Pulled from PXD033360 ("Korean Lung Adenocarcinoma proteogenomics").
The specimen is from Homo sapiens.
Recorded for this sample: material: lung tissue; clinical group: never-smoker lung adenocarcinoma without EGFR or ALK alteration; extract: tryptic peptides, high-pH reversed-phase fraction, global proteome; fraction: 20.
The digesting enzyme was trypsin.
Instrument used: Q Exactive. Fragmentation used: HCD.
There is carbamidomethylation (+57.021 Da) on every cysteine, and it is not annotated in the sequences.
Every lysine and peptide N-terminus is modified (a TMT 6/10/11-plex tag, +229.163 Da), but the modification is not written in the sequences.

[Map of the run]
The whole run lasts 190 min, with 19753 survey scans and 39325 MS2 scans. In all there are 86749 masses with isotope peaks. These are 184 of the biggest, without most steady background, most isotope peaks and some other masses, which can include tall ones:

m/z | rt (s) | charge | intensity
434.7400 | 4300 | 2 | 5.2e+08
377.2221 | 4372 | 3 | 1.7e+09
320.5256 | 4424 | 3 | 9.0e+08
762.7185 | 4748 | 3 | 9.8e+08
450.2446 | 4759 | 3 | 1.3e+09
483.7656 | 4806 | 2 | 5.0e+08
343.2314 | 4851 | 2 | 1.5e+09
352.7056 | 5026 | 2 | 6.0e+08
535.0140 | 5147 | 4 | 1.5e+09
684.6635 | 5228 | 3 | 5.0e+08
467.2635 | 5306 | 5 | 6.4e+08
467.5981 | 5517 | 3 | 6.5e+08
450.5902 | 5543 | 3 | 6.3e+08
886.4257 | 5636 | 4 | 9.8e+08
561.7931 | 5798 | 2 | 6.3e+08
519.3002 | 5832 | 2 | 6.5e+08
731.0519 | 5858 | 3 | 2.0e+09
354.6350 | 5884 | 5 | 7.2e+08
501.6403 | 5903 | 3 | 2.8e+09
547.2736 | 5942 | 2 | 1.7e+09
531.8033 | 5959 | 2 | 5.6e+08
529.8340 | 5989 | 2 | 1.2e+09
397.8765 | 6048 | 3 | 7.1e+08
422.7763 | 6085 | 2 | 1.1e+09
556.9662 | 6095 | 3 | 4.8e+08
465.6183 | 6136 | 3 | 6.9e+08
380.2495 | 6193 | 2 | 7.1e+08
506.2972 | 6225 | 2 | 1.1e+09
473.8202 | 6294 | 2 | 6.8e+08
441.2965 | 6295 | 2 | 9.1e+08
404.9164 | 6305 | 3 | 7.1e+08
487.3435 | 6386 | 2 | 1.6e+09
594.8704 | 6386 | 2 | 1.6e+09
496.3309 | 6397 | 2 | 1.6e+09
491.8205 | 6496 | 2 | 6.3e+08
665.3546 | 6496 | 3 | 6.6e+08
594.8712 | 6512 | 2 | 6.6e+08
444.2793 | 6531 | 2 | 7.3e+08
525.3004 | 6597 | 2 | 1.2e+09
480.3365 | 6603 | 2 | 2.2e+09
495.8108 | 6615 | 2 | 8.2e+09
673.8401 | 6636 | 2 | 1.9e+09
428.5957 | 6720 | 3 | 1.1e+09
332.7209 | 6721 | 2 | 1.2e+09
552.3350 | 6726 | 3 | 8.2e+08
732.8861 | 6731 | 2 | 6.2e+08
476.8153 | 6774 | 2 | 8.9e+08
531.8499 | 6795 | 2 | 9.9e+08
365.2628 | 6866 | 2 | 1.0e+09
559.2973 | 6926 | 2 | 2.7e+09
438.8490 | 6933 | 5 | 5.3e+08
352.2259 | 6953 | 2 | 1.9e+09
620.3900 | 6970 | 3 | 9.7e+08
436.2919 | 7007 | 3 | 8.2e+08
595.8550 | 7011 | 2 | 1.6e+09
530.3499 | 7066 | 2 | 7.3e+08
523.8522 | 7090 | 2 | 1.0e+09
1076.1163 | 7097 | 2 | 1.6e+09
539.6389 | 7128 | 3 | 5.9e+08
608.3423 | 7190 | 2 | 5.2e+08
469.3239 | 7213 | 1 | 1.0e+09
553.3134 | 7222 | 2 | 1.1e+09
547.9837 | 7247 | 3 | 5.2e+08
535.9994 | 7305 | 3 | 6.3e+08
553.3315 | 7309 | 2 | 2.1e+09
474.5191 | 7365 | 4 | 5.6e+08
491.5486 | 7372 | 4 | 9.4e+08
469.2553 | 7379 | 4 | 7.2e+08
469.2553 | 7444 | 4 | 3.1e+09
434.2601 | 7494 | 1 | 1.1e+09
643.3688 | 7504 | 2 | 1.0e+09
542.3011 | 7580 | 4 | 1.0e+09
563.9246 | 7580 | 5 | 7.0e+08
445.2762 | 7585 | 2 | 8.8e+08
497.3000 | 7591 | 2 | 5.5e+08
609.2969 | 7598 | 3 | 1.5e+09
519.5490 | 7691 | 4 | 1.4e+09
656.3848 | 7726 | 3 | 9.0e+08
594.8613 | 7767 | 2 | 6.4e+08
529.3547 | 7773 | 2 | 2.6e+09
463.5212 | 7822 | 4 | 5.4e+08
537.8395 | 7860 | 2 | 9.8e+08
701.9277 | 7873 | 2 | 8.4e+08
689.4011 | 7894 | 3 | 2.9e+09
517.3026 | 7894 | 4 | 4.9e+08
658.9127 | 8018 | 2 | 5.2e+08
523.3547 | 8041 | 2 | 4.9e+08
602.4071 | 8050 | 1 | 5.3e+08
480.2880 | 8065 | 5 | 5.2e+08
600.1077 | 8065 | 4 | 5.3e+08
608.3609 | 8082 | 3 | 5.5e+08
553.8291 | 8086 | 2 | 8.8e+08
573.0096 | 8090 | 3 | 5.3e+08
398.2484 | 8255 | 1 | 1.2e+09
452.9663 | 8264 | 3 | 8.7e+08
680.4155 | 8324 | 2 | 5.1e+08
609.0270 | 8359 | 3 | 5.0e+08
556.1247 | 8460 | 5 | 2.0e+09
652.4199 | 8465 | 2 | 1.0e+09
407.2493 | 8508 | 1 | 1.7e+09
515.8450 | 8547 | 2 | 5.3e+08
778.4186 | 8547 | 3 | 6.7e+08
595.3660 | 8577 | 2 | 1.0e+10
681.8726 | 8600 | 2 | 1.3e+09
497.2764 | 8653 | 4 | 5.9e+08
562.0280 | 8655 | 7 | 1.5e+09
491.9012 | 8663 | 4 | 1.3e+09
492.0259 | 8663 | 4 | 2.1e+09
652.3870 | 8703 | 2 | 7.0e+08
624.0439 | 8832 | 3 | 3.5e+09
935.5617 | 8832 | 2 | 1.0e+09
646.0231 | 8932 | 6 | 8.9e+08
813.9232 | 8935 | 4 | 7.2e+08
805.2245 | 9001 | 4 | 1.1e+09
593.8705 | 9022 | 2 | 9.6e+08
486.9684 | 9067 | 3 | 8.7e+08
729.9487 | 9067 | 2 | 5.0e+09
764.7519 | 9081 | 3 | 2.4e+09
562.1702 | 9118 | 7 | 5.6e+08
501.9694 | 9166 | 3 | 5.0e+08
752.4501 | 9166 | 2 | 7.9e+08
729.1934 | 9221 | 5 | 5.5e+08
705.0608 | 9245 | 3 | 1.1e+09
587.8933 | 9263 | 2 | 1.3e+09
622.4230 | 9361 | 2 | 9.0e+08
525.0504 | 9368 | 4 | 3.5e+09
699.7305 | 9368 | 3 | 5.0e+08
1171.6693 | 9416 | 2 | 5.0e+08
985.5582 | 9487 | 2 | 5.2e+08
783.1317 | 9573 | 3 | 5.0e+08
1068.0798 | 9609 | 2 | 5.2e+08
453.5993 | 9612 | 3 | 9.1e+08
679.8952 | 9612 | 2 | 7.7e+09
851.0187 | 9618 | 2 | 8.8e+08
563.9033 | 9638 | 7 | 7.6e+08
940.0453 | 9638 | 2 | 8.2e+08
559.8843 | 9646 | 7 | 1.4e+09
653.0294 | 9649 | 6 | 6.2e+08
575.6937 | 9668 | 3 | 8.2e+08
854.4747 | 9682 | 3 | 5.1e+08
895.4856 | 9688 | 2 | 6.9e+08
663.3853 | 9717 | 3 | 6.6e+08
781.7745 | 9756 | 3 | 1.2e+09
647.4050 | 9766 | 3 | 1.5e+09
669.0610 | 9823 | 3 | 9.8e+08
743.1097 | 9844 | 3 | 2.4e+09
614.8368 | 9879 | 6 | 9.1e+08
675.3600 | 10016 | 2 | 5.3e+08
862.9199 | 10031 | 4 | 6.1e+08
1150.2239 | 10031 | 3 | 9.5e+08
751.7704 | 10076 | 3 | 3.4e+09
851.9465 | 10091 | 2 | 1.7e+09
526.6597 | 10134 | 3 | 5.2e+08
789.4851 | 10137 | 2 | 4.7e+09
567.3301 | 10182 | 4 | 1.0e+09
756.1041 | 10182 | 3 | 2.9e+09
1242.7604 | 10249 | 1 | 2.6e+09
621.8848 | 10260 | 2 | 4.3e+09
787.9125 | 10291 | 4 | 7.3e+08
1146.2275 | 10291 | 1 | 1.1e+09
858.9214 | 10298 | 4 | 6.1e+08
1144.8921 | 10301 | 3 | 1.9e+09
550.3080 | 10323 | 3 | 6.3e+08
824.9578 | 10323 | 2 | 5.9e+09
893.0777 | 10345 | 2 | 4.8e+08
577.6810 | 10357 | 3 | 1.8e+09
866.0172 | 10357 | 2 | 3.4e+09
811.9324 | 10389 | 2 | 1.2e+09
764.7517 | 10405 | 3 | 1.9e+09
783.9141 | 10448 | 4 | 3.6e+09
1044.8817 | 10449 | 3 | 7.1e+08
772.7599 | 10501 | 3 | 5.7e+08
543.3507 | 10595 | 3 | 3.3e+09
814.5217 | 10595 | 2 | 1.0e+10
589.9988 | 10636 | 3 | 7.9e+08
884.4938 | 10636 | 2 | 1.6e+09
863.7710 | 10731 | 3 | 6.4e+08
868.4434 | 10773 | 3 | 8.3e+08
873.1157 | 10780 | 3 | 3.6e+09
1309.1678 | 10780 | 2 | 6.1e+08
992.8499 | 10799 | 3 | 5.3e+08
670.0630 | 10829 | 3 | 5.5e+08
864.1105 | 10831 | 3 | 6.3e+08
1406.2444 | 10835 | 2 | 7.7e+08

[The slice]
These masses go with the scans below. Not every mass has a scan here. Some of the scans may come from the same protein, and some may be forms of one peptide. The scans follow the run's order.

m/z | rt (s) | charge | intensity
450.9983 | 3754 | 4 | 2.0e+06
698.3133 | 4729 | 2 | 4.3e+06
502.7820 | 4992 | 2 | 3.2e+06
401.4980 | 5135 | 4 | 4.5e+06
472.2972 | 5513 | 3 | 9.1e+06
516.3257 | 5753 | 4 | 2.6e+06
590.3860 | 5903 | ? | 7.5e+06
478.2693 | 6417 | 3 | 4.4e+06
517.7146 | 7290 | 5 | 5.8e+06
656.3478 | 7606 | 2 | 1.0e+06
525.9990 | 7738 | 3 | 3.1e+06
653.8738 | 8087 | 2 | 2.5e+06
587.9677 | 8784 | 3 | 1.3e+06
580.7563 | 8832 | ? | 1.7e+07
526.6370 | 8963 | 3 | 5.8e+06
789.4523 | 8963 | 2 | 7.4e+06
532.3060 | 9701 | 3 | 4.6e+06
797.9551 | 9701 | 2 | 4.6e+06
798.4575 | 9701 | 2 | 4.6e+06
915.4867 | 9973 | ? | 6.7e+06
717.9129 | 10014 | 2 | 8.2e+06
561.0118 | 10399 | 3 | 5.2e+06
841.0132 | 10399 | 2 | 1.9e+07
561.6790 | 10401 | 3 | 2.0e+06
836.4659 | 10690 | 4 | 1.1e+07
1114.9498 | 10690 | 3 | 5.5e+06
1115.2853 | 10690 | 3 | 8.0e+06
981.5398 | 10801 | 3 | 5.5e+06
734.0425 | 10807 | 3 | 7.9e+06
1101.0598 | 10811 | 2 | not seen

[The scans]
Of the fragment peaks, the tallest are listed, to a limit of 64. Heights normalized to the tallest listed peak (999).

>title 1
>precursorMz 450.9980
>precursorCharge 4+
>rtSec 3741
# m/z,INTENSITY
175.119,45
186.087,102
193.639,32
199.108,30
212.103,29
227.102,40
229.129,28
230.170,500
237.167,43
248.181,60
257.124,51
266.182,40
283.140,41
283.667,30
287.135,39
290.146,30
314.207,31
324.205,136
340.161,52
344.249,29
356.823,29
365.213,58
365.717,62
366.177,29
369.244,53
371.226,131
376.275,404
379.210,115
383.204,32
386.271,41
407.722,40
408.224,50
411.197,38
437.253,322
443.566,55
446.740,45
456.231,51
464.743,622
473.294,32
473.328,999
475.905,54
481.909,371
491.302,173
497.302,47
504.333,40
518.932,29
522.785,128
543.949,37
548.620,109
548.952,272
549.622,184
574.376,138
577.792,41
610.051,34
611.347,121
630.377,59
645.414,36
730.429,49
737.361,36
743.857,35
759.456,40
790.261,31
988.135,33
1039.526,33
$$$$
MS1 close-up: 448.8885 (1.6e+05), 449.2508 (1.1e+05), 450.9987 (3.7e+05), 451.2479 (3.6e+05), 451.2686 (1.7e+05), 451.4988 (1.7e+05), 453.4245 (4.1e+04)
Potential peptides:
1. RQNEGNPERDK (confident)
From: Periphilin-1 (PPHLN1, Q8NEY8)
Fragment assignments:
193.639 b1^2
230.170 intact tag
324.205 y3^2
376.275 y1
379.210 b4^2
383.204 int(PER)
386.271 b1
407.722 b5^2
437.253 y5^2
446.740 parent-NH3^4
456.231 b6-NH3^2
464.743 b6^2
473.294 y2-H2O
475.905 b10^3
491.302 y2
497.302 b2-NH3
522.785 y7^2
577.792 b8^2
611.347 b3-NH3
630.377 y3-NH3

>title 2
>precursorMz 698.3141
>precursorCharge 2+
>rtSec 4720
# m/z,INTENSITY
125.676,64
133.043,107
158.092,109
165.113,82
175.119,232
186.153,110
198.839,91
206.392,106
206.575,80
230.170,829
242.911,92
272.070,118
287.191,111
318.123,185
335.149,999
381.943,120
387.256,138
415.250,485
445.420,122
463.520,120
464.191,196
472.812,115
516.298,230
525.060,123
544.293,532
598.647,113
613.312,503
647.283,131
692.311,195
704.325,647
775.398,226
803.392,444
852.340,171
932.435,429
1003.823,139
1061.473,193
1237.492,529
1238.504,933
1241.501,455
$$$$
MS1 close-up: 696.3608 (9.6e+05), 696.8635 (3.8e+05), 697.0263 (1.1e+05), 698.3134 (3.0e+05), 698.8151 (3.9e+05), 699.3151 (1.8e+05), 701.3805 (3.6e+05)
Potential peptides:
1. GQECVEECR (confident)
From: Receptor tyrosine-protein kinase erbB-2 (ERBB2, P04626)
Fragment assignments:
133.043 Imm-C(cam)
158.092 y1-NH3
175.119 y1
230.170 intact tag
287.191 b1
318.123 y2-NH3
335.149 y2
387.256 a2
415.250 b2
464.191 y3
516.298 a3
544.293 b3
704.325 b4
775.398 a5
803.392 b5
852.340 y6
932.435 b6
1061.473 b7

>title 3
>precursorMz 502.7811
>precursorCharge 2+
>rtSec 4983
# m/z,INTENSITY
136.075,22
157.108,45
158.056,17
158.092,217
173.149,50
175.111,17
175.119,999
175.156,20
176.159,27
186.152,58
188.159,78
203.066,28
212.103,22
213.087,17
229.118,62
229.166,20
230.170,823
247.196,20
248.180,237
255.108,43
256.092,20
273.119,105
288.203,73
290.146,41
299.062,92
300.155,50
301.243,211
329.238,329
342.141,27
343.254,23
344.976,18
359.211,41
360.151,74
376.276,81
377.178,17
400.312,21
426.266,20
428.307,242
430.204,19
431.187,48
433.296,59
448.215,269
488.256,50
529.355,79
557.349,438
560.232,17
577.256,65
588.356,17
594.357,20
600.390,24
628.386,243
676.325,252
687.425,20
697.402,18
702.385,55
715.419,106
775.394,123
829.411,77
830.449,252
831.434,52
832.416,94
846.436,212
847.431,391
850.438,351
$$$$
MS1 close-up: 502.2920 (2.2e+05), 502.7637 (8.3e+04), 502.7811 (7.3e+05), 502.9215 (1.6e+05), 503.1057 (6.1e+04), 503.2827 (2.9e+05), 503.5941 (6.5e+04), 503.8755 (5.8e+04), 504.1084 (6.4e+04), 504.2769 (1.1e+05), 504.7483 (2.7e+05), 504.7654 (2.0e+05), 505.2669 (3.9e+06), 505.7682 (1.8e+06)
Potential peptides:
1. VVEASDR (confident)
From: E3 ubiquitin-protein ligase BRE1B (RNF40, O75150)
Fragment assignments:
157.108 y1-H2O
158.092 y1-NH3
175.119 y1
203.066 int(SD)
229.118 int(VE)
230.170 intact tag
273.119 y2-NH3
290.146 y2
300.155 int(VEA)
301.243 a1
329.238 b1
360.151 y3-NH3
377.178 y3
400.312 a2
428.307 b2
430.204 y4-H2O
431.187 y4-NH3
448.215 y4
529.355 a3
557.349 b3
560.232 y5-NH3
577.256 y5
600.390 a4
628.386 b4
676.325 y6
687.425 a5
697.402 b5-H2O
715.419 b5
830.449 b6

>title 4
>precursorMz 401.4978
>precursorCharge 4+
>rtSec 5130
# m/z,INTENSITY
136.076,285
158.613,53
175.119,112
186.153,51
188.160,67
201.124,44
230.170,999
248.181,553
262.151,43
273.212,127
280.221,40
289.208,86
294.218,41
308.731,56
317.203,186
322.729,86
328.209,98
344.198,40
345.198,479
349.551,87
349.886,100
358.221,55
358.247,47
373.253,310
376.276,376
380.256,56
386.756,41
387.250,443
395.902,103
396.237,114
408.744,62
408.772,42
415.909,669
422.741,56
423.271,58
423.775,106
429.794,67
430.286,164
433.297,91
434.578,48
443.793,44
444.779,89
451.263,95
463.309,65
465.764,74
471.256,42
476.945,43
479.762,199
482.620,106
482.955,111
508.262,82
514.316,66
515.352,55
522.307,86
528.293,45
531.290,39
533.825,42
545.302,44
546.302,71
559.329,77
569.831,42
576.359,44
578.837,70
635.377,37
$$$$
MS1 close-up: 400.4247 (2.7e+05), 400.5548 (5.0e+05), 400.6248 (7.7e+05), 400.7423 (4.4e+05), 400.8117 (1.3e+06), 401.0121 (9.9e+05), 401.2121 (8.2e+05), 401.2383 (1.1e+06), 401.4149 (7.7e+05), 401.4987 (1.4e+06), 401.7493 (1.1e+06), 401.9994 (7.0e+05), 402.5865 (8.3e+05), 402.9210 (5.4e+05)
Potential peptides:
1. SLERENIRK (confident)
From: Protein FAM136A (FAM136A, Q96C01)
Fragment assignments:
230.170 intact tag
289.208 a1
317.203 b1
358.221 b4^2
376.276 y1
380.256 y4^2
422.741 b5^2
430.286 b2
444.779 y5^2
479.762 b6^2
514.316 y6-NH3^2
515.352 y2-NH3
559.329 b3
578.837 y7-NH3^2
635.377 y8-NH3^2

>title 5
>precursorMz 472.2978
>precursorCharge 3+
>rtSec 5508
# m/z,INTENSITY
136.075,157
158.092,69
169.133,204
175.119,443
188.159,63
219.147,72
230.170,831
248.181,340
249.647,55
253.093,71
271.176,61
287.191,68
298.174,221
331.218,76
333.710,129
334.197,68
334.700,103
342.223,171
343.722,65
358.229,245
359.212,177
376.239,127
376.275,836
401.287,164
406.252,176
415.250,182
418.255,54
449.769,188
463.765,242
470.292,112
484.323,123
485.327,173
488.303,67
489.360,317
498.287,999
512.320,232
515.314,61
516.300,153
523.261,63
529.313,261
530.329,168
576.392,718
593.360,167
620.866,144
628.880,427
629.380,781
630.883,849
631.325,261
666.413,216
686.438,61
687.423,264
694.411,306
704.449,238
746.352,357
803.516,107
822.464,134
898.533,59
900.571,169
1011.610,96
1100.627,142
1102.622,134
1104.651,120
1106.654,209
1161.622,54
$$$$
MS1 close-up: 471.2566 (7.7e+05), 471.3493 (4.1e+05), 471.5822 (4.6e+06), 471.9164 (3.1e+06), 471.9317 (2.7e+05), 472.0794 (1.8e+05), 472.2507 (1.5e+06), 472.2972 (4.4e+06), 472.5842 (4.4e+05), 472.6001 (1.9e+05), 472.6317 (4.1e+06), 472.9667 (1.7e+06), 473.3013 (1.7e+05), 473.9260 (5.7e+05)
Potential peptides:
1. ERPVQSLK (confident)
From: Periphilin-1 (PPHLN1, Q8NEY8)
Fragment assignments:
230.170 intact tag
249.647 b2-NH3^2
298.174 b3-NH3^2
331.218 a1
343.722 y4-H2O^2
359.212 b1
376.275 y1
463.765 b6^2
489.360 y2
498.287 b2-NH3
515.314 b2
576.392 y3
686.438 y4-H2O
687.423 y4-NH3
694.411 b4-NH3
704.449 y4
803.516 y5
822.464 b5-NH3
900.571 y6

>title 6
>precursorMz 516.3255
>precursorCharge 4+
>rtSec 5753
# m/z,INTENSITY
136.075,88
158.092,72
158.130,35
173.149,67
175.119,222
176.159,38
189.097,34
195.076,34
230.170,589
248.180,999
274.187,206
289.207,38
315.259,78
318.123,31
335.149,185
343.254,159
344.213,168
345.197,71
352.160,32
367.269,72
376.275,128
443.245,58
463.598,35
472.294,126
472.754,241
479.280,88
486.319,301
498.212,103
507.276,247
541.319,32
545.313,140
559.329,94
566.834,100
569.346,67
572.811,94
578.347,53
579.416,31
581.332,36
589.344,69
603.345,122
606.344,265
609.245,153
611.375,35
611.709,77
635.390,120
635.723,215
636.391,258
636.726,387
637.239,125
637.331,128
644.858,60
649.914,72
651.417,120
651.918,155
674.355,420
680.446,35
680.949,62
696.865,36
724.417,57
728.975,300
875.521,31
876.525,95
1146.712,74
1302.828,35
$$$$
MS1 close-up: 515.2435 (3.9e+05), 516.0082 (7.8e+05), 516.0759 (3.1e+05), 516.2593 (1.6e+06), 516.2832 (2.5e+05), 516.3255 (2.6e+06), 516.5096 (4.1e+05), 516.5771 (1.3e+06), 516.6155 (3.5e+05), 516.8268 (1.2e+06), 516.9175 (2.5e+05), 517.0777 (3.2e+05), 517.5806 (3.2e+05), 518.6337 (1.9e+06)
Potential peptides:
1. NYVPPKGDKK (likely)
From: High mobility group protein B2 (HMGB2, P26583), if the peptide is right
Fragment assignments:
136.075 Imm-Y
230.170 intact tag
344.213 b1
367.269 y2^2
376.275 y1
479.280 a2
486.319 y7^3
507.276 b2
578.347 a3
606.344 b3
680.446 y6^2
724.417 int(PPKGD)
728.975 y7^2

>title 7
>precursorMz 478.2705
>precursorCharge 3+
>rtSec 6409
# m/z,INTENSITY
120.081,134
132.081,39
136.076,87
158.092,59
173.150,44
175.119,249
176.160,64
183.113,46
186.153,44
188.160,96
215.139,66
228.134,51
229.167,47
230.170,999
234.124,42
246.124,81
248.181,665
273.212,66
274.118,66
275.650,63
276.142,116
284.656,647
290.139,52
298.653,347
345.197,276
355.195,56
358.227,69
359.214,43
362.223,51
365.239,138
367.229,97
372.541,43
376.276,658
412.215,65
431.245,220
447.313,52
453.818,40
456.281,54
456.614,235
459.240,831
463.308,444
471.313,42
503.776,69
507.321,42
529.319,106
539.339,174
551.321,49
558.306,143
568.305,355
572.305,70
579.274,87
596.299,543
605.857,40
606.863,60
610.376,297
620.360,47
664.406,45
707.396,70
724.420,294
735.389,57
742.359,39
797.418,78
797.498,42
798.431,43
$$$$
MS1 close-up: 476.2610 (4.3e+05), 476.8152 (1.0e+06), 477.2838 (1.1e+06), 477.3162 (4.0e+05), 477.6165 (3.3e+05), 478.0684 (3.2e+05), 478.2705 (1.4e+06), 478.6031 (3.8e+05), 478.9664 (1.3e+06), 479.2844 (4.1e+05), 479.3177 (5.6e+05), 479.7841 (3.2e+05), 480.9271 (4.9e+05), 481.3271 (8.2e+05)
Potential peptides:
1. DNHLNFSK (confident)
From: Intersectin-2 (ITSN2, Q9NZM3)
Fragment assignments:
120.081 Imm-F
228.134 int(LN)
230.170 intact tag
290.139 b3-NH3^2
298.653 b3^2
345.197 b1
355.195 b4^2
376.276 y1
412.215 b5^2
431.245 a2
459.240 b2
463.308 y2
568.305 a3
579.274 b3-NH3
596.299 b3
610.376 y3
707.396 y4-NH3
724.420 y4

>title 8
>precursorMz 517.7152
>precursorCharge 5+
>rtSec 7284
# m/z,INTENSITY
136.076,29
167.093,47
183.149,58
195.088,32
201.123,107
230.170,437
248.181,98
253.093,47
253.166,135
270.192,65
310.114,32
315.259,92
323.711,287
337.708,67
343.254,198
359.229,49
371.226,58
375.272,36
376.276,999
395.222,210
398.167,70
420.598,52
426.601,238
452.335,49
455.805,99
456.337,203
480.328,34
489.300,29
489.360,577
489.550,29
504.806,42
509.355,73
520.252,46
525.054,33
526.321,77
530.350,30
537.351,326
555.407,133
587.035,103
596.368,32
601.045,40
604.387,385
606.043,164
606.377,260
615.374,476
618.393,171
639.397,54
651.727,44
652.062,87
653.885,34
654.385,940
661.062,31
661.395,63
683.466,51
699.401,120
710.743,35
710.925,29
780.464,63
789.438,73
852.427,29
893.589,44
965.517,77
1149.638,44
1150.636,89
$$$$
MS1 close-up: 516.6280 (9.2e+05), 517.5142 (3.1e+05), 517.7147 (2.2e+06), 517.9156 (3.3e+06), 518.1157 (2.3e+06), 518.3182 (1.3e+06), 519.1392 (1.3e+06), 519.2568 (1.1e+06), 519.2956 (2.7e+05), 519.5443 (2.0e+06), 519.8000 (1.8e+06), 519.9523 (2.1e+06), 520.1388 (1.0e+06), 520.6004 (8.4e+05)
Potential peptides:
1. ILVQARPGQDIRPIGHDIK (confident)
From: Gephyrin (GPHN, Q9NQX3)
Fragment assignments:
167.093 int(GH-CO)
195.088 int(GH)
230.170 intact tag
253.093 int(HD)
270.192 int(IR)
310.114 int(GHD)
315.259 a1
343.254 b1
371.226 y4^2
376.276 y1
398.167 int(PGQD)
426.601 y9^3
455.805 b6^2
456.337 b2
480.328 int(IRPI)
489.360 y2
504.806 y7^2
520.252 int(PIGHD)
526.321 b12^3
555.407 b3
596.368 b14^3
604.387 y3
615.374 b15^3
639.397 y9^2
654.385 b10^2
661.062 b16^3
661.395 b16^3 13C
683.466 b4
699.401 b17^3
710.925 b11^2

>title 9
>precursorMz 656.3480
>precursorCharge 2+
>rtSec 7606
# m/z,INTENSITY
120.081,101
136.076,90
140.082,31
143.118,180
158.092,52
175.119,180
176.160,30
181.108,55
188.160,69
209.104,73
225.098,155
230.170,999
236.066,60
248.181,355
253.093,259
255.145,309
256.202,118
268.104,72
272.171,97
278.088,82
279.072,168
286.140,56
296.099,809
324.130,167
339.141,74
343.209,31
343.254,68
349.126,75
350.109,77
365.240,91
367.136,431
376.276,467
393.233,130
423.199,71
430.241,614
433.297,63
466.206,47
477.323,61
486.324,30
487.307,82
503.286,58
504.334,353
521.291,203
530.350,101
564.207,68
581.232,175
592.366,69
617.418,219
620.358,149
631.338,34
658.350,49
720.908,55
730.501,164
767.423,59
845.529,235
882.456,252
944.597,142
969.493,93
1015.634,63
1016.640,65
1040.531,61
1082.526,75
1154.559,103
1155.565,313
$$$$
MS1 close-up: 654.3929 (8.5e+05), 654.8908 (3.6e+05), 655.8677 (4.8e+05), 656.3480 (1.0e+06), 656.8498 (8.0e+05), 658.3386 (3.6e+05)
Potential peptides:
1. YQVFDSAPR (confident)
From: Ephexin-1 (NGEF, Q8N5V2)
Fragment assignments:
120.081 Imm-F
136.076 Imm-Y
158.092 y1-NH3
175.119 y1
230.170 intact tag
255.145 y2-NH3
272.171 y2
343.209 y3
365.240 a1
393.233 b1
430.241 y4
503.286 b2-H2O
521.291 b2
592.366 a3
620.358 b3
767.423 b4
882.456 b5
969.493 b6
1040.531 b7

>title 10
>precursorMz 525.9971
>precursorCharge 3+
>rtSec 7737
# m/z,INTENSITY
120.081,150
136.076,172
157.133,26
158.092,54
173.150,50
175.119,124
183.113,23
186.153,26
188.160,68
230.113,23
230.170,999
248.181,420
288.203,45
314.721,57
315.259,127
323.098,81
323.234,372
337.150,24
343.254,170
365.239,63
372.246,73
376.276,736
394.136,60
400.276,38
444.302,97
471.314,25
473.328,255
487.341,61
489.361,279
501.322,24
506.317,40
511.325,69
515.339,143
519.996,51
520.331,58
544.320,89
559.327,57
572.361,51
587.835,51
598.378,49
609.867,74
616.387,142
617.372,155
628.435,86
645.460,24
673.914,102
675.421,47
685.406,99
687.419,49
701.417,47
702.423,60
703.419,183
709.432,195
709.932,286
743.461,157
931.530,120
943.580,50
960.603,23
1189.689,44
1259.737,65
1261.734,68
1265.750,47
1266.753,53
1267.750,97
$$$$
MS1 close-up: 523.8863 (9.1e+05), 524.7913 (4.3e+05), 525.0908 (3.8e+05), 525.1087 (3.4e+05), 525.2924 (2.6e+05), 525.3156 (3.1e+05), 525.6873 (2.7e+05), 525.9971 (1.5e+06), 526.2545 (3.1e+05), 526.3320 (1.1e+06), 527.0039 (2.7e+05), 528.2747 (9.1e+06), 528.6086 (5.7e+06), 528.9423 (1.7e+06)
Potential peptides:
1. LTATSIDRLK (confident)
From: Apolipoprotein L3 (APOL3, O95236)
Fragment assignments:
230.170 intact tag
314.721 y3-NH3^2
315.259 a1
323.234 y3^2
343.254 b1
376.276 y1
444.302 b2
487.341 a3
489.361 y2
515.339 b3
519.996 parent-H2O^3
520.331 parent-H2O^3 13C
544.320 b8^2
598.378 b4-H2O
616.387 b4
617.372 y9^2
628.435 y3-NH3
645.460 y3
675.421 a5
685.406 b5-H2O
703.419 b5
743.461 y4-NH3
931.530 b7
943.580 y6-NH3
960.603 y6

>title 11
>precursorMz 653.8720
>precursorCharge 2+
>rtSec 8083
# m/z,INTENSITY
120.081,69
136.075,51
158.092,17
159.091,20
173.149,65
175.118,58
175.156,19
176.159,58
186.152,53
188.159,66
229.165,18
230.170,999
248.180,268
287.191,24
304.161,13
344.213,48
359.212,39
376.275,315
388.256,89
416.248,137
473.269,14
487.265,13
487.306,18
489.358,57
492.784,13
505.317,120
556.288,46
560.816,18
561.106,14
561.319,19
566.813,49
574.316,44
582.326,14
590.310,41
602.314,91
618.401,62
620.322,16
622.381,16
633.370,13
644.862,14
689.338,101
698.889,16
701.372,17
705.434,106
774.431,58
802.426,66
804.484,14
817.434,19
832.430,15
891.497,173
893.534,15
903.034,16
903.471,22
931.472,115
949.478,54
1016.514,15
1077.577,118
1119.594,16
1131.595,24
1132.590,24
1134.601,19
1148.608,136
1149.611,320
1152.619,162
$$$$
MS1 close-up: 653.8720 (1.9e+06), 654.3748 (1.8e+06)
Potential peptides:
1. WGESLEK (confident)
From: Regulator of G-protein signaling 3 (RGS3, P49796)
Fragment assignments:
159.091 Imm-W
230.170 intact tag
344.213 y4-H2O^2
376.275 y1
388.256 a1
416.248 b1
473.269 b2
487.306 y2-H2O
505.317 y2
574.316 a3
602.314 b3
618.401 y3
644.862 parent-H2O^2
689.338 b4
705.434 y4
774.431 a5
802.426 b5
891.497 y6
903.471 a6
931.472 b6

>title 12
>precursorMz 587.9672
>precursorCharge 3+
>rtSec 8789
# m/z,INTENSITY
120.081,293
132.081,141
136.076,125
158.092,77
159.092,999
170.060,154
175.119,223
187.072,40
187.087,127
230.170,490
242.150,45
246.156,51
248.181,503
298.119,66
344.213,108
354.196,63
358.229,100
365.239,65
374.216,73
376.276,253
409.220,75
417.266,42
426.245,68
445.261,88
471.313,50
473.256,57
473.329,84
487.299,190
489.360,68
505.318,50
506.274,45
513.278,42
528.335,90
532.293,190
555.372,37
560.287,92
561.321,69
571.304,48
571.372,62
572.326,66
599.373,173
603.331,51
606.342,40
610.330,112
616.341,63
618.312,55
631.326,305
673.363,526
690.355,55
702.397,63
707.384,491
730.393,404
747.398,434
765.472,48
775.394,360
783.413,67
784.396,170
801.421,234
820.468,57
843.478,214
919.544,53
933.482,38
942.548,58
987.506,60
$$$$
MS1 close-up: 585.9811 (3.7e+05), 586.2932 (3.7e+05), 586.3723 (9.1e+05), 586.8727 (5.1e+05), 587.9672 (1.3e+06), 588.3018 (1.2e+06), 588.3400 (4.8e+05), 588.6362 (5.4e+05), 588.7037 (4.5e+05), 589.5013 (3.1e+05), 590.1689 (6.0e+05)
Potential peptides:
1. NTSGWWQGELQAR (confident)
From: Intersectin-2 (ITSN2, Q9NZM3)
Fragment assignments:
158.092 y1-NH3
159.092 Imm-W
175.119 y1
230.170 intact tag
246.156 y2
344.213 b1
374.216 y3
417.266 a2
445.261 b2
487.299 y4
532.293 b3
571.304 b4-H2O
616.341 y5
673.363 y6
747.398 a5
775.394 b5
783.413 y7-H2O
784.396 y7-NH3
801.421 y7
987.506 y8

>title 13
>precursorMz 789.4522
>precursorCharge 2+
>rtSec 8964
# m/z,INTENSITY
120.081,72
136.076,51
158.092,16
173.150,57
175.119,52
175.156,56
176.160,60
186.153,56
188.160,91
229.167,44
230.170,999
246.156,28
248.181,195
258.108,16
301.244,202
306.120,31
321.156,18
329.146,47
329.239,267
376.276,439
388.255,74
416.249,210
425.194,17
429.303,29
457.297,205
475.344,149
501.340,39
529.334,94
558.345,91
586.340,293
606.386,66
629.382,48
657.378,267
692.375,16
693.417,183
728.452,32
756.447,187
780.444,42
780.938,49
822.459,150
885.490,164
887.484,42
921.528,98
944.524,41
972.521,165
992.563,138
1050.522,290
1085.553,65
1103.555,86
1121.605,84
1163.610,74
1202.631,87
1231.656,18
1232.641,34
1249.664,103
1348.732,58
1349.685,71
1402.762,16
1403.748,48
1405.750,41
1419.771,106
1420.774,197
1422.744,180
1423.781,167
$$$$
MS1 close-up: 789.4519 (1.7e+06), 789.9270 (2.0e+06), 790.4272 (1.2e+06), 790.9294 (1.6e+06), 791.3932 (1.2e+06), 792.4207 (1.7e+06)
Potential peptides:
1. VQEAVESMVK (confident)
From: Protein FAM136A (FAM136A, Q96C01)
Fragment assignments:
230.170 intact tag
258.108 int(QE)
301.244 a1
329.146 int(QEA)
329.239 b1
376.276 y1
429.303 a2
457.297 b2
475.344 y2
558.345 a3
586.340 b3
606.386 y3
629.382 a4
657.378 b4
693.417 y4
728.452 a5
756.447 b5
780.444 parent-H2O^2
780.938 parent-NH3^2
822.459 y5
885.490 b6
921.528 y6
944.524 a7
972.521 b7
992.563 y7
1085.553 b8-H2O
1103.555 b8
1121.605 y8
1202.631 b9
1231.656 y9-H2O
1232.641 y9-NH3
1249.664 y9
Probably mixed in: WLPSSSPVTGYR (2+, m/z 789.93): y1 175.119, b2 529.334, y6 692.375, b6 887.484, y10 1050.522, y11 1163.610

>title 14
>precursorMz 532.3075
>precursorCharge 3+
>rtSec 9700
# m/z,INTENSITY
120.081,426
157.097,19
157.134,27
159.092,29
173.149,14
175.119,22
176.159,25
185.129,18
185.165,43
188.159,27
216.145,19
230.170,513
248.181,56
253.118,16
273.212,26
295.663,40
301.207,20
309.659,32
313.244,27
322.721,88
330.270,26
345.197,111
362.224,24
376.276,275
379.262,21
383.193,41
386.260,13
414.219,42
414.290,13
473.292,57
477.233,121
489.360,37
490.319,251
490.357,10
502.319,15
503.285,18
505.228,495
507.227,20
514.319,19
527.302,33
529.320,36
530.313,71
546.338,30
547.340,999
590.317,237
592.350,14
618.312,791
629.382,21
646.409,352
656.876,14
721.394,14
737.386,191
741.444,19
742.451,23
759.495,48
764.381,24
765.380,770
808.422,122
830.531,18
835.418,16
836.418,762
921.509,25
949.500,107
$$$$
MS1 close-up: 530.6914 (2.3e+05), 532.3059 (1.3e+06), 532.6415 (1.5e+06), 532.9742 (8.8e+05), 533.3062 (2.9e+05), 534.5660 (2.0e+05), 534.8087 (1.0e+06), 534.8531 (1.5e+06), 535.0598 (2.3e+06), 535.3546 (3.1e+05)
Potential peptides:
1. DCLFAIVGNK (confident)
From: Ras-related protein Rab-20 (RAB20, Q9NX57)
Fragment assignments:
120.081 Imm-F
157.097 int(VG)
157.134 int(AI-CO)
185.129 int(AI)
230.170 intact tag
345.197 b1
376.276 y1
473.292 y2-NH3
477.233 a2
490.319 y2
505.228 b2
530.313 y3-NH3
547.340 y3
590.317 a3
618.312 b3
629.382 y4-NH3
646.409 y4
737.386 a4
759.495 y5
765.380 b4
808.422 a5
830.531 y6
836.418 b5
921.509 a6
949.500 b6

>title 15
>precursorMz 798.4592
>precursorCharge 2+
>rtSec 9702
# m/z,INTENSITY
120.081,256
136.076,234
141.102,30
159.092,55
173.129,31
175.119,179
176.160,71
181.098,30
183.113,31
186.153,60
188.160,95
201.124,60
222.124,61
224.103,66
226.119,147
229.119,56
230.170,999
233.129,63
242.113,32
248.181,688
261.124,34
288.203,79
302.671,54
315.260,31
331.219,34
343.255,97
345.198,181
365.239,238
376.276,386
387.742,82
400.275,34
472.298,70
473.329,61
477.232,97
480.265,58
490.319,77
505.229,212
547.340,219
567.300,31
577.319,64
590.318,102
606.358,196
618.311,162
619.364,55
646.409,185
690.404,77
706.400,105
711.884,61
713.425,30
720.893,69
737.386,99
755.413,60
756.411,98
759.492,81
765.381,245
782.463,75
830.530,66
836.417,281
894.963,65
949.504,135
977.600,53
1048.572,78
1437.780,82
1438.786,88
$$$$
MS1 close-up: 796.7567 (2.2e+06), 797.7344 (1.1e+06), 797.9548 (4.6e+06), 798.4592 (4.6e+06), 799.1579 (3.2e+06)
Potential peptides:
1. DCLFAIVGNK with an M+1 precursor (confident)
From: Ras-related protein Rab-20 (RAB20, Q9NX57)
Fragment assignments:
120.081 Imm-F
230.170 intact tag
345.198 b1
376.276 y1
477.232 a2
490.319 y2
505.229 b2
547.340 y3
590.318 a3
618.311 b3
646.409 y4
737.386 a4
759.492 y5
765.381 b4
830.530 y6
836.417 b5
949.504 b6
977.600 y7
1048.572 b7

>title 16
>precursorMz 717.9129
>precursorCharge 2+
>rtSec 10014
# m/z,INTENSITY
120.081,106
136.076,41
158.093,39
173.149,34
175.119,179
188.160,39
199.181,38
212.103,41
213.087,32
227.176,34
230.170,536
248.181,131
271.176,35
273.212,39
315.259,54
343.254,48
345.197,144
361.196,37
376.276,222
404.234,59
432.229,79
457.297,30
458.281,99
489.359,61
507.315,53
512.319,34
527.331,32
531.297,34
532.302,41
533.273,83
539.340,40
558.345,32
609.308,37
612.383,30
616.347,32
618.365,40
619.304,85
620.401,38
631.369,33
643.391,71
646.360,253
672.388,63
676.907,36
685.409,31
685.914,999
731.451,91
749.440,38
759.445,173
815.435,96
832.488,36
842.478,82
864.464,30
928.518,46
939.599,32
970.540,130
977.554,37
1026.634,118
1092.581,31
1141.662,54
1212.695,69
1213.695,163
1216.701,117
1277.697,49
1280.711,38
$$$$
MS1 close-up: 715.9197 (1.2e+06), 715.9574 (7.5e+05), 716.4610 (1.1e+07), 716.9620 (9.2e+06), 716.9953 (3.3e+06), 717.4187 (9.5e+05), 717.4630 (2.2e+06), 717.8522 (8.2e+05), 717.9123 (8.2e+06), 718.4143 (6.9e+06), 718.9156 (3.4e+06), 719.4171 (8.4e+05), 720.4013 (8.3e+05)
Potential peptides:
1. IDLDELMK (probable)
From: Cotranscriptional regulator ARB2A (ARB2A, Q8WUF8)
Fragment assignments:
230.170 intact tag
315.259 a1
343.254 b1
376.276 y1
458.281 b2
507.315 y2
620.401 y3
749.440 y4
815.435 b5
864.464 y5
928.518 b6
977.554 y6
1092.581 y7

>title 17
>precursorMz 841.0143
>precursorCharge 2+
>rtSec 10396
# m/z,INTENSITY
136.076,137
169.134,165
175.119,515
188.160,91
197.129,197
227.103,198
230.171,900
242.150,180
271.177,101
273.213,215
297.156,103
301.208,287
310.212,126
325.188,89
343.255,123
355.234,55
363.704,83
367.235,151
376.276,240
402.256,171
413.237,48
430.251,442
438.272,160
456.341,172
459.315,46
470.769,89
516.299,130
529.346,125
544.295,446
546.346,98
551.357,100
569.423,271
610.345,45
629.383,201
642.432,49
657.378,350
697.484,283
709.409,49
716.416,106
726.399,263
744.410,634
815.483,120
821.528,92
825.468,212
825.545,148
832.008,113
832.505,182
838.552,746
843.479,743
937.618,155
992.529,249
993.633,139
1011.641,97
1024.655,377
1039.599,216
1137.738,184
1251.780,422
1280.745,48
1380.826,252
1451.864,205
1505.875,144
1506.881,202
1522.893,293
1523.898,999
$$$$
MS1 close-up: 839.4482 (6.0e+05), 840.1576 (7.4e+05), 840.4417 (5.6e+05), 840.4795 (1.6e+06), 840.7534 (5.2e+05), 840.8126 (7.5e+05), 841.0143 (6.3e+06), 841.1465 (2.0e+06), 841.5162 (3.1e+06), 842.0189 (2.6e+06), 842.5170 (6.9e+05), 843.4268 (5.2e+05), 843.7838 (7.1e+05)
Potential peptides:
1. AENLSVPVIGALLR (confident)
From: Lysophospholipid acyltransferase LPCAT4 (LPCAT4, Q643R3)
Fragment assignments:
169.134 int(VP-CO)
175.119 y1
197.129 int(VP)
230.171 intact tag
242.150 int(IGA)
271.177 y2-NH3
273.213 a1
301.208 b1
310.212 int(PVI)
355.234 int(IGAL)
367.235 int(PVIG)
402.256 a2
430.251 b2
438.272 int(PVIGA)
516.299 a3
529.346 y5
544.295 b3
551.357 int(PVIGAL)
629.383 a4
642.432 y6
657.378 b4
716.416 a5
726.399 b5-H2O
744.410 b5
815.483 a6
821.528 y8-NH3
825.468 b6-H2O
832.008 parent-H2O^2
832.505 parent-NH3^2
838.552 y8
843.479 b6
937.618 y9
1024.655 y10
1039.599 b8
1137.738 y11
1251.780 y12
1280.745 b11
1380.826 y13

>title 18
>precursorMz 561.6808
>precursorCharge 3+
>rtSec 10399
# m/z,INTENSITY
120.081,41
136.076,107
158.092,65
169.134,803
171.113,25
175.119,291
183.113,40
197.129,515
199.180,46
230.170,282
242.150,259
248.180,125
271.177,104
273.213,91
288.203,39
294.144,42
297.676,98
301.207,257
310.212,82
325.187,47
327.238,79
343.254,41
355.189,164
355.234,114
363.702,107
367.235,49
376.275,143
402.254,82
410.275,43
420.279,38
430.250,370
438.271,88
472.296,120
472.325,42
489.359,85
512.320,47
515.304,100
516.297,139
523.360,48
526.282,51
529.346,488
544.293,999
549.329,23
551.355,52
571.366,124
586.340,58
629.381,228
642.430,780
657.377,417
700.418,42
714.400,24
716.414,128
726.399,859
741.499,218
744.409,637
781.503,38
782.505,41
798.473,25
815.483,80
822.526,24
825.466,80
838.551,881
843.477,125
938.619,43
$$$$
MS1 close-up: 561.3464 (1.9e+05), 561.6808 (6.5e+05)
Potential peptides:
1. AENLSVPVIGALLR with an M+2 precursor (confident)
From: Lysophospholipid acyltransferase LPCAT4 (LPCAT4, Q643R3)
Fragment assignments:
158.092 y1-NH3
169.134 int(VP-CO)
171.113 int(IG)
175.119 y1
197.129 int(VP)
230.170 intact tag
242.150 int(IGA)
271.177 y2-NH3
273.213 a1
288.203 y2
301.207 b1
310.212 int(PVI)
355.234 int(IGAL)
367.235 int(PVIG)
402.254 a2
430.250 b2
438.271 int(PVIGA)
472.325 y4
512.320 y5-NH3
516.297 a3
526.282 b3-H2O
529.346 y5
544.293 b3
551.355 int(PVIGAL)
629.381 a4
642.430 y6
657.377 b4
716.414 a5
726.399 b5-H2O
741.499 y7
744.409 b5
815.483 a6
825.466 b6-H2O
838.551 y8
843.477 b6

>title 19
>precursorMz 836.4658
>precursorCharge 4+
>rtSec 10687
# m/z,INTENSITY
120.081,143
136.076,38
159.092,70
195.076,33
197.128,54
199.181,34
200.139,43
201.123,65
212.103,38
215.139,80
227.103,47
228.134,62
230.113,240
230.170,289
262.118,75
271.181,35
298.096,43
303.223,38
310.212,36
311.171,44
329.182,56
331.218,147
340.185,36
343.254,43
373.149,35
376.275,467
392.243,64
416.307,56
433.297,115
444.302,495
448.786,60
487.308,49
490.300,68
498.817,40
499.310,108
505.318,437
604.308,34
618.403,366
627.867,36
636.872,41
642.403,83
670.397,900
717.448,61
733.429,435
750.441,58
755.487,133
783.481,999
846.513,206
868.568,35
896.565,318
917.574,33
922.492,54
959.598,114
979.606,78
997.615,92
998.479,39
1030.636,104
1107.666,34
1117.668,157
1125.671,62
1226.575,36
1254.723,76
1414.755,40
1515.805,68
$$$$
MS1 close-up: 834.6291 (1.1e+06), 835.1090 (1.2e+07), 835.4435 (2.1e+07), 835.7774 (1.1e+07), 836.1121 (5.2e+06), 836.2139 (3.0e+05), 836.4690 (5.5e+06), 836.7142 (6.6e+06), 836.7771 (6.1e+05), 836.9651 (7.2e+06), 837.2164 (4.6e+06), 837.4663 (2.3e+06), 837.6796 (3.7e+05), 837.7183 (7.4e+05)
Potential peptides:
1. TLPELITQFNLTQVTCHSALLDLEK (confident)
From: Nondiscriminating glutamyl-tRNA synthetase EARS2, mitochondrial (EARS2, Q5JPH6)
Fragment assignments:
120.081 Imm-F
197.128 int(IT-H2O)
200.139 int(NL-CO)
201.123 int(VT)
212.103 int(TQ-H2O)
215.139 int(IT)
227.103 int(PE)
228.134 int(NL)
230.113 int(TQ)
230.170 intact tag
262.118 int(FN)
298.096 int(CH)
303.223 a1
311.171 int(NLT-H2O)
329.182 int(NLT)
331.218 b1
340.185 int(LPE)
376.275 y1
416.307 a2
444.302 b2
487.308 y2-H2O
505.318 y2
618.403 y3
627.867 y9^2
642.403 a4
670.397 b4
733.429 y4
755.487 a5
783.481 b5
846.513 y5
868.568 a6
896.565 b6
922.492 y14^2
959.598 y6
979.606 b7-H2O
997.615 b7
1030.636 y7
1107.666 b8-H2O
1117.668 y8
1125.671 b8
1254.723 y9
1414.755 y10
1515.805 y11

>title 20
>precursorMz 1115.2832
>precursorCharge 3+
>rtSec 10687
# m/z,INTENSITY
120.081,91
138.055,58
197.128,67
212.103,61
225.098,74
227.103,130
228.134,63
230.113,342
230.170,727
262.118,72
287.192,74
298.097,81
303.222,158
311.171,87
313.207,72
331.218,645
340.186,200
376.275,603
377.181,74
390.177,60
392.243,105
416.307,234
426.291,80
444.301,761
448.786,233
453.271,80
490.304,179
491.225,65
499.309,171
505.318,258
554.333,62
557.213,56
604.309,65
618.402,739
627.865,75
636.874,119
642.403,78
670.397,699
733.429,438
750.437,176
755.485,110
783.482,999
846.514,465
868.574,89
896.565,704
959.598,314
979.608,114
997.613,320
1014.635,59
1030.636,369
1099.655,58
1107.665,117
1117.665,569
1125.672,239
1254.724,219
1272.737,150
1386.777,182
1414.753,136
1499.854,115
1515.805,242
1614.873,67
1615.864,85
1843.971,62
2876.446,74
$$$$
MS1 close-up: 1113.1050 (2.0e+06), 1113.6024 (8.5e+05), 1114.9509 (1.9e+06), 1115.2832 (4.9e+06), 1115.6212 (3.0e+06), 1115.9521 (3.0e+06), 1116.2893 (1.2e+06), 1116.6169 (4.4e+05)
Potential peptides:
1. TLPELITQFNLTQVTCHSALLDLEK with an M+1 precursor (confident)
From: Nondiscriminating glutamyl-tRNA synthetase EARS2, mitochondrial (EARS2, Q5JPH6)
Fragment assignments:
120.081 Imm-F
212.103 int(TQ-H2O)
225.098 int(HS)
227.103 int(PE)
228.134 int(NL)
230.113 int(TQ)
230.170 intact tag
262.118 int(FN)
298.097 int(CH)
303.222 a1
331.218 b1
340.186 int(LPE)
376.275 y1
377.181 int(TQF)
390.177 int(QFN)
416.307 a2
426.291 b2-H2O
444.301 b2
453.271 int(LPEL)
491.225 int(TQFN)
505.318 y2
618.402 y3
627.865 y9^2
642.403 a4
670.397 b4
733.429 y4
755.485 a5
783.482 b5
846.514 y5
868.574 a6
896.565 b6
959.598 y6
979.608 b7-H2O
997.613 b7
1030.636 y7
1099.655 y8-H2O
1107.665 b8-H2O
1117.665 y8
1125.672 b8
1254.724 y9
1272.737 b9
1386.777 b10
1414.753 y10
1499.854 b11
1515.805 y11
1614.873 y12
1615.864 y12 13C
1843.971 y14

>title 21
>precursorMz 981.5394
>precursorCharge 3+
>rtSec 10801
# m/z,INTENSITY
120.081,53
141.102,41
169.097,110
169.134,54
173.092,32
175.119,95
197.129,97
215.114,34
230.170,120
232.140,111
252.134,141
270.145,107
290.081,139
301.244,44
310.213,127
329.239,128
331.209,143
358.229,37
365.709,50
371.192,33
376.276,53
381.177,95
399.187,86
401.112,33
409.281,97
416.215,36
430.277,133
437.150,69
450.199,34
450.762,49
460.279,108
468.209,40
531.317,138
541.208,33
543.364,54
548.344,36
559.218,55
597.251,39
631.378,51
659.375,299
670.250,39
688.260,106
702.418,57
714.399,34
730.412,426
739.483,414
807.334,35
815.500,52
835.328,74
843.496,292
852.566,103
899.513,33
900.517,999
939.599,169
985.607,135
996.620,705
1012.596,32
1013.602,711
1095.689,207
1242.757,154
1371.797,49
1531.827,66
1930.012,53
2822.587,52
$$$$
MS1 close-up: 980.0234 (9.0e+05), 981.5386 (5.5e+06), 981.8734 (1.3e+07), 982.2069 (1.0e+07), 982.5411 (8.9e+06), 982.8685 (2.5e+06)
Potential peptides:
1. VMAQALGIPATECEFVGSLPVIVVGR (confident)
From: Lysophospholipid acyltransferase LPCAT4 (LPCAT4, Q643R3)
Fragment assignments:
120.081 Imm-F
141.102 int(PA-CO)
169.097 int(PA)
169.134 int(PV-CO)
173.092 int(AT)
175.119 y1
197.129 int(PV)
215.114 y2-NH3
230.170 intact tag
232.140 y2
252.134 int(PAT-H2O)
270.145 int(PAT)
290.081 int(EC)
301.244 a1
310.213 int(LPV)
329.239 b1
331.209 y3
399.187 int(PATE)
409.281 int(PVIV)
430.277 y4
437.150 int(CEF)
460.279 b2
531.317 b3
543.364 y5
548.344 y11^2
559.218 int(PATEC)
631.378 a4
659.375 b4
688.260 int(PATECE)
702.418 a5
730.412 b5
739.483 y7
815.500 a6
843.496 b6
852.566 y8
900.517 b7
939.599 y9
985.607 a8
996.620 y10
1013.602 b8
1095.689 y11
1242.757 y12
1371.797 y13
1531.827 y14
1930.012 y18

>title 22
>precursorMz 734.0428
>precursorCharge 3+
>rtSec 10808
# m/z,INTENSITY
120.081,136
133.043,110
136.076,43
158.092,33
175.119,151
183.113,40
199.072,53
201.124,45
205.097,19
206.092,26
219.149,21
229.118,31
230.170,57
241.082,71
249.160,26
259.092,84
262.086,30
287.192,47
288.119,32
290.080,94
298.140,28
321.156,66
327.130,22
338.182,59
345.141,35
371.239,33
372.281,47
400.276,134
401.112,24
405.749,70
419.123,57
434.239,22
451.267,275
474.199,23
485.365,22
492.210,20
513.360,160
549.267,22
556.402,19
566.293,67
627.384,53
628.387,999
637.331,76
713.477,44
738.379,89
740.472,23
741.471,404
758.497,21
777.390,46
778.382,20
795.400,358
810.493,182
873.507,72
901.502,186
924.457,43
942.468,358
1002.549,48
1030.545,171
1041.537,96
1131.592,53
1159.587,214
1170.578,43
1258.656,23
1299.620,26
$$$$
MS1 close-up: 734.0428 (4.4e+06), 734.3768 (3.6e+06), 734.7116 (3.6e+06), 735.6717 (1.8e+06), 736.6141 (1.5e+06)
Potential peptides:
1. GLLDLCEEVFGTADLYR (confident)
From: DnaJ homolog subfamily C member 9 (DNAJC9, Q8WXX5)
Fragment assignments:
120.081 Imm-F
133.043 Imm-C(cam)
136.076 Imm-Y
158.092 y1-NH3
175.119 y1
201.124 int(LD-CO)
205.097 int(FG)
229.118 int(LD)
230.170 intact tag
241.082 int(EE-H2O)
259.092 int(EE)
262.086 int(CE-CO)
287.192 b1
288.119 int(TAD)
290.080 int(CE)
321.156 y2-NH3
338.182 y2
345.141 int(GTAD)
372.281 a2
400.276 b2
401.112 int(CEE-H2O)
419.123 int(CEE)
434.239 y3-NH3
451.267 y3
485.365 a3
513.360 b3
549.267 y4-NH3
566.293 y4
628.387 b4
637.331 y5
713.477 a5
738.379 y6
741.471 b5
777.390 y7-H2O
795.400 y7
873.507 a6
901.502 b6
924.457 y8-H2O
942.468 y8
1002.549 a7
1030.545 b7
1041.537 y9
1131.592 a8
1159.587 b8
1170.578 y10
1258.656 b9
1299.620 y11

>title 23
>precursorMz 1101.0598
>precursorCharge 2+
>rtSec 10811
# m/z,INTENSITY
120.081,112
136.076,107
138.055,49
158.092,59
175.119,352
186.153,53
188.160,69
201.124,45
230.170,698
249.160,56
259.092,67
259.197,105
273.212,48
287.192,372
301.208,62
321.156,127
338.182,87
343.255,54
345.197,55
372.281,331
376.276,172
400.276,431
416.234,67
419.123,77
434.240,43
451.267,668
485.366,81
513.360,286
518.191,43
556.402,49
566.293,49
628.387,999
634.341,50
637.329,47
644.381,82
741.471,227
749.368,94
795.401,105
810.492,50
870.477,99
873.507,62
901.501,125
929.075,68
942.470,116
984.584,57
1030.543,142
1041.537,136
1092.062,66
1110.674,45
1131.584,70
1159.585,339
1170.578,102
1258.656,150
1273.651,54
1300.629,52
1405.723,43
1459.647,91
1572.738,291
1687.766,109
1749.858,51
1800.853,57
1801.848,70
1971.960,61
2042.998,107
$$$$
Potential peptides:
1. GLLDLCEEVFGTADLYR with an M+1 precursor (confident)
From: DnaJ homolog subfamily C member 9 (DNAJC9, Q8WXX5)
Fragment assignments:
120.081 Imm-F
136.076 Imm-Y
158.092 y1-NH3
175.119 y1
230.170 intact tag
259.092 int(EE)
259.197 a1
287.192 b1
321.156 y2-NH3
338.182 y2
372.281 a2
400.276 b2
419.123 int(CEE)
434.240 y3-NH3
451.267 y3
485.366 a3
513.360 b3
518.191 int(DLCE)
566.293 y4
628.387 b4
637.329 y5
741.471 b5
795.401 y7
873.507 a6
901.501 b6
942.470 y8
1030.543 b7
1041.537 y9
1159.585 b8
1170.578 y10
1258.656 b9
1405.723 b10
1459.647 y12
1572.738 y13
1687.766 y14
1749.858 b14
1800.853 y15
1801.848 y15 13C

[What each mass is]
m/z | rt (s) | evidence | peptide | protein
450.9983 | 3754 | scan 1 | RQNEGNPERDK | PPHLN1
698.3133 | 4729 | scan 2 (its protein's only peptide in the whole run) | GQECVEECR | ERBB2 (rests on one peptide)
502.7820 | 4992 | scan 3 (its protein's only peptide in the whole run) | VVEASDR | RNF40 (rests on one peptide)
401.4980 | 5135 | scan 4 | SLERENIRK | FAM136A
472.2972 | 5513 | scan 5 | ERPVQSLK | PPHLN1
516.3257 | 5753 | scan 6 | NYVPPKGDKK (uncertain) | HMGB2, if the peptide is right
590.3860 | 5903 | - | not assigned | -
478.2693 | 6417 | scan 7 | DNHLNFSK | ITSN2
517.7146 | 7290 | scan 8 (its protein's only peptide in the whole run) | ILVQARPGQDIRPIGHDIK | GPHN (rests on one peptide)
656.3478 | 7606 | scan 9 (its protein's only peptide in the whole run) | YQVFDSAPR | NGEF (rests on one peptide)
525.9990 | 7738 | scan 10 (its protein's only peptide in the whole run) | LTATSIDRLK | APOL3 (rests on one peptide)
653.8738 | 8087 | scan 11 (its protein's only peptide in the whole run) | WGESLEK | RGS3 (rests on one peptide)
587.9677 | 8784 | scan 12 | NTSGWWQGELQAR | ITSN2
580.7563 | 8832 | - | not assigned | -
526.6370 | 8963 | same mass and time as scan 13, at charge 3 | VQEAVESMVK | FAM136A
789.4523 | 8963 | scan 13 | VQEAVESMVK | FAM136A
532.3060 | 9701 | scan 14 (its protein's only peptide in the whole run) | DCLFAIVGNK | RAB20 (rests on one peptide)
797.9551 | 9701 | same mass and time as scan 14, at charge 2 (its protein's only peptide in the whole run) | DCLFAIVGNK | RAB20 (rests on one peptide)
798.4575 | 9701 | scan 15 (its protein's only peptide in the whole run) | DCLFAIVGNK with an M+1 precursor | RAB20 (rests on one peptide)
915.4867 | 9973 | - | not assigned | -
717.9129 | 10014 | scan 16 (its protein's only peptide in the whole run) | IDLDELMK | ARB2A (rests on one peptide)
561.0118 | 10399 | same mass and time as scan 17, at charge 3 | AENLSVPVIGALLR | LPCAT4
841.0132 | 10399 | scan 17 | AENLSVPVIGALLR | LPCAT4
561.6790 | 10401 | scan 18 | AENLSVPVIGALLR with an M+2 precursor | LPCAT4
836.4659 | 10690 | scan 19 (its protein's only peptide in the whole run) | TLPELITQFNLTQVTCHSALLDLEK | EARS2 (rests on one peptide)
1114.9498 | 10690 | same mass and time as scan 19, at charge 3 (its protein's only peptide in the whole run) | TLPELITQFNLTQVTCHSALLDLEK | EARS2 (rests on one peptide)
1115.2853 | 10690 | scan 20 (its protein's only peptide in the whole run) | TLPELITQFNLTQVTCHSALLDLEK with an M+1 precursor | EARS2 (rests on one peptide)
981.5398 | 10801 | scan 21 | VMAQALGIPATECEFVGSLPVIVVGR | LPCAT4
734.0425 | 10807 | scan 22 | GLLDLCEEVFGTADLYR | DNAJC9
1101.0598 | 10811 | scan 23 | GLLDLCEEVFGTADLYR with an M+1 precursor | DNAJC9

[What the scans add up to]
- Scans 1 and 5: 2 peptides of Periphilin-1 (PPHLN1, Q8NEY8). These scans cover residues 181-199 of its 458 residues.
- Scans 4 and 13: 2 peptides of Protein FAM136A (FAM136A, Q96C01). These scans cover residues 9-27 of its 138 residues.
- Scans 7 and 12: 2 peptides of Intersectin-2 (ITSN2, Q9NZM3). These scans cover residues 914-921 and 1086-1098 of its 1697 residues.
- Scans 17, 18 and 21: 2 peptides of Lysophospholipid acyltransferase LPCAT4 (LPCAT4, Q643R3). These scans cover residues 150-163 and 292-317 of its 524 residues.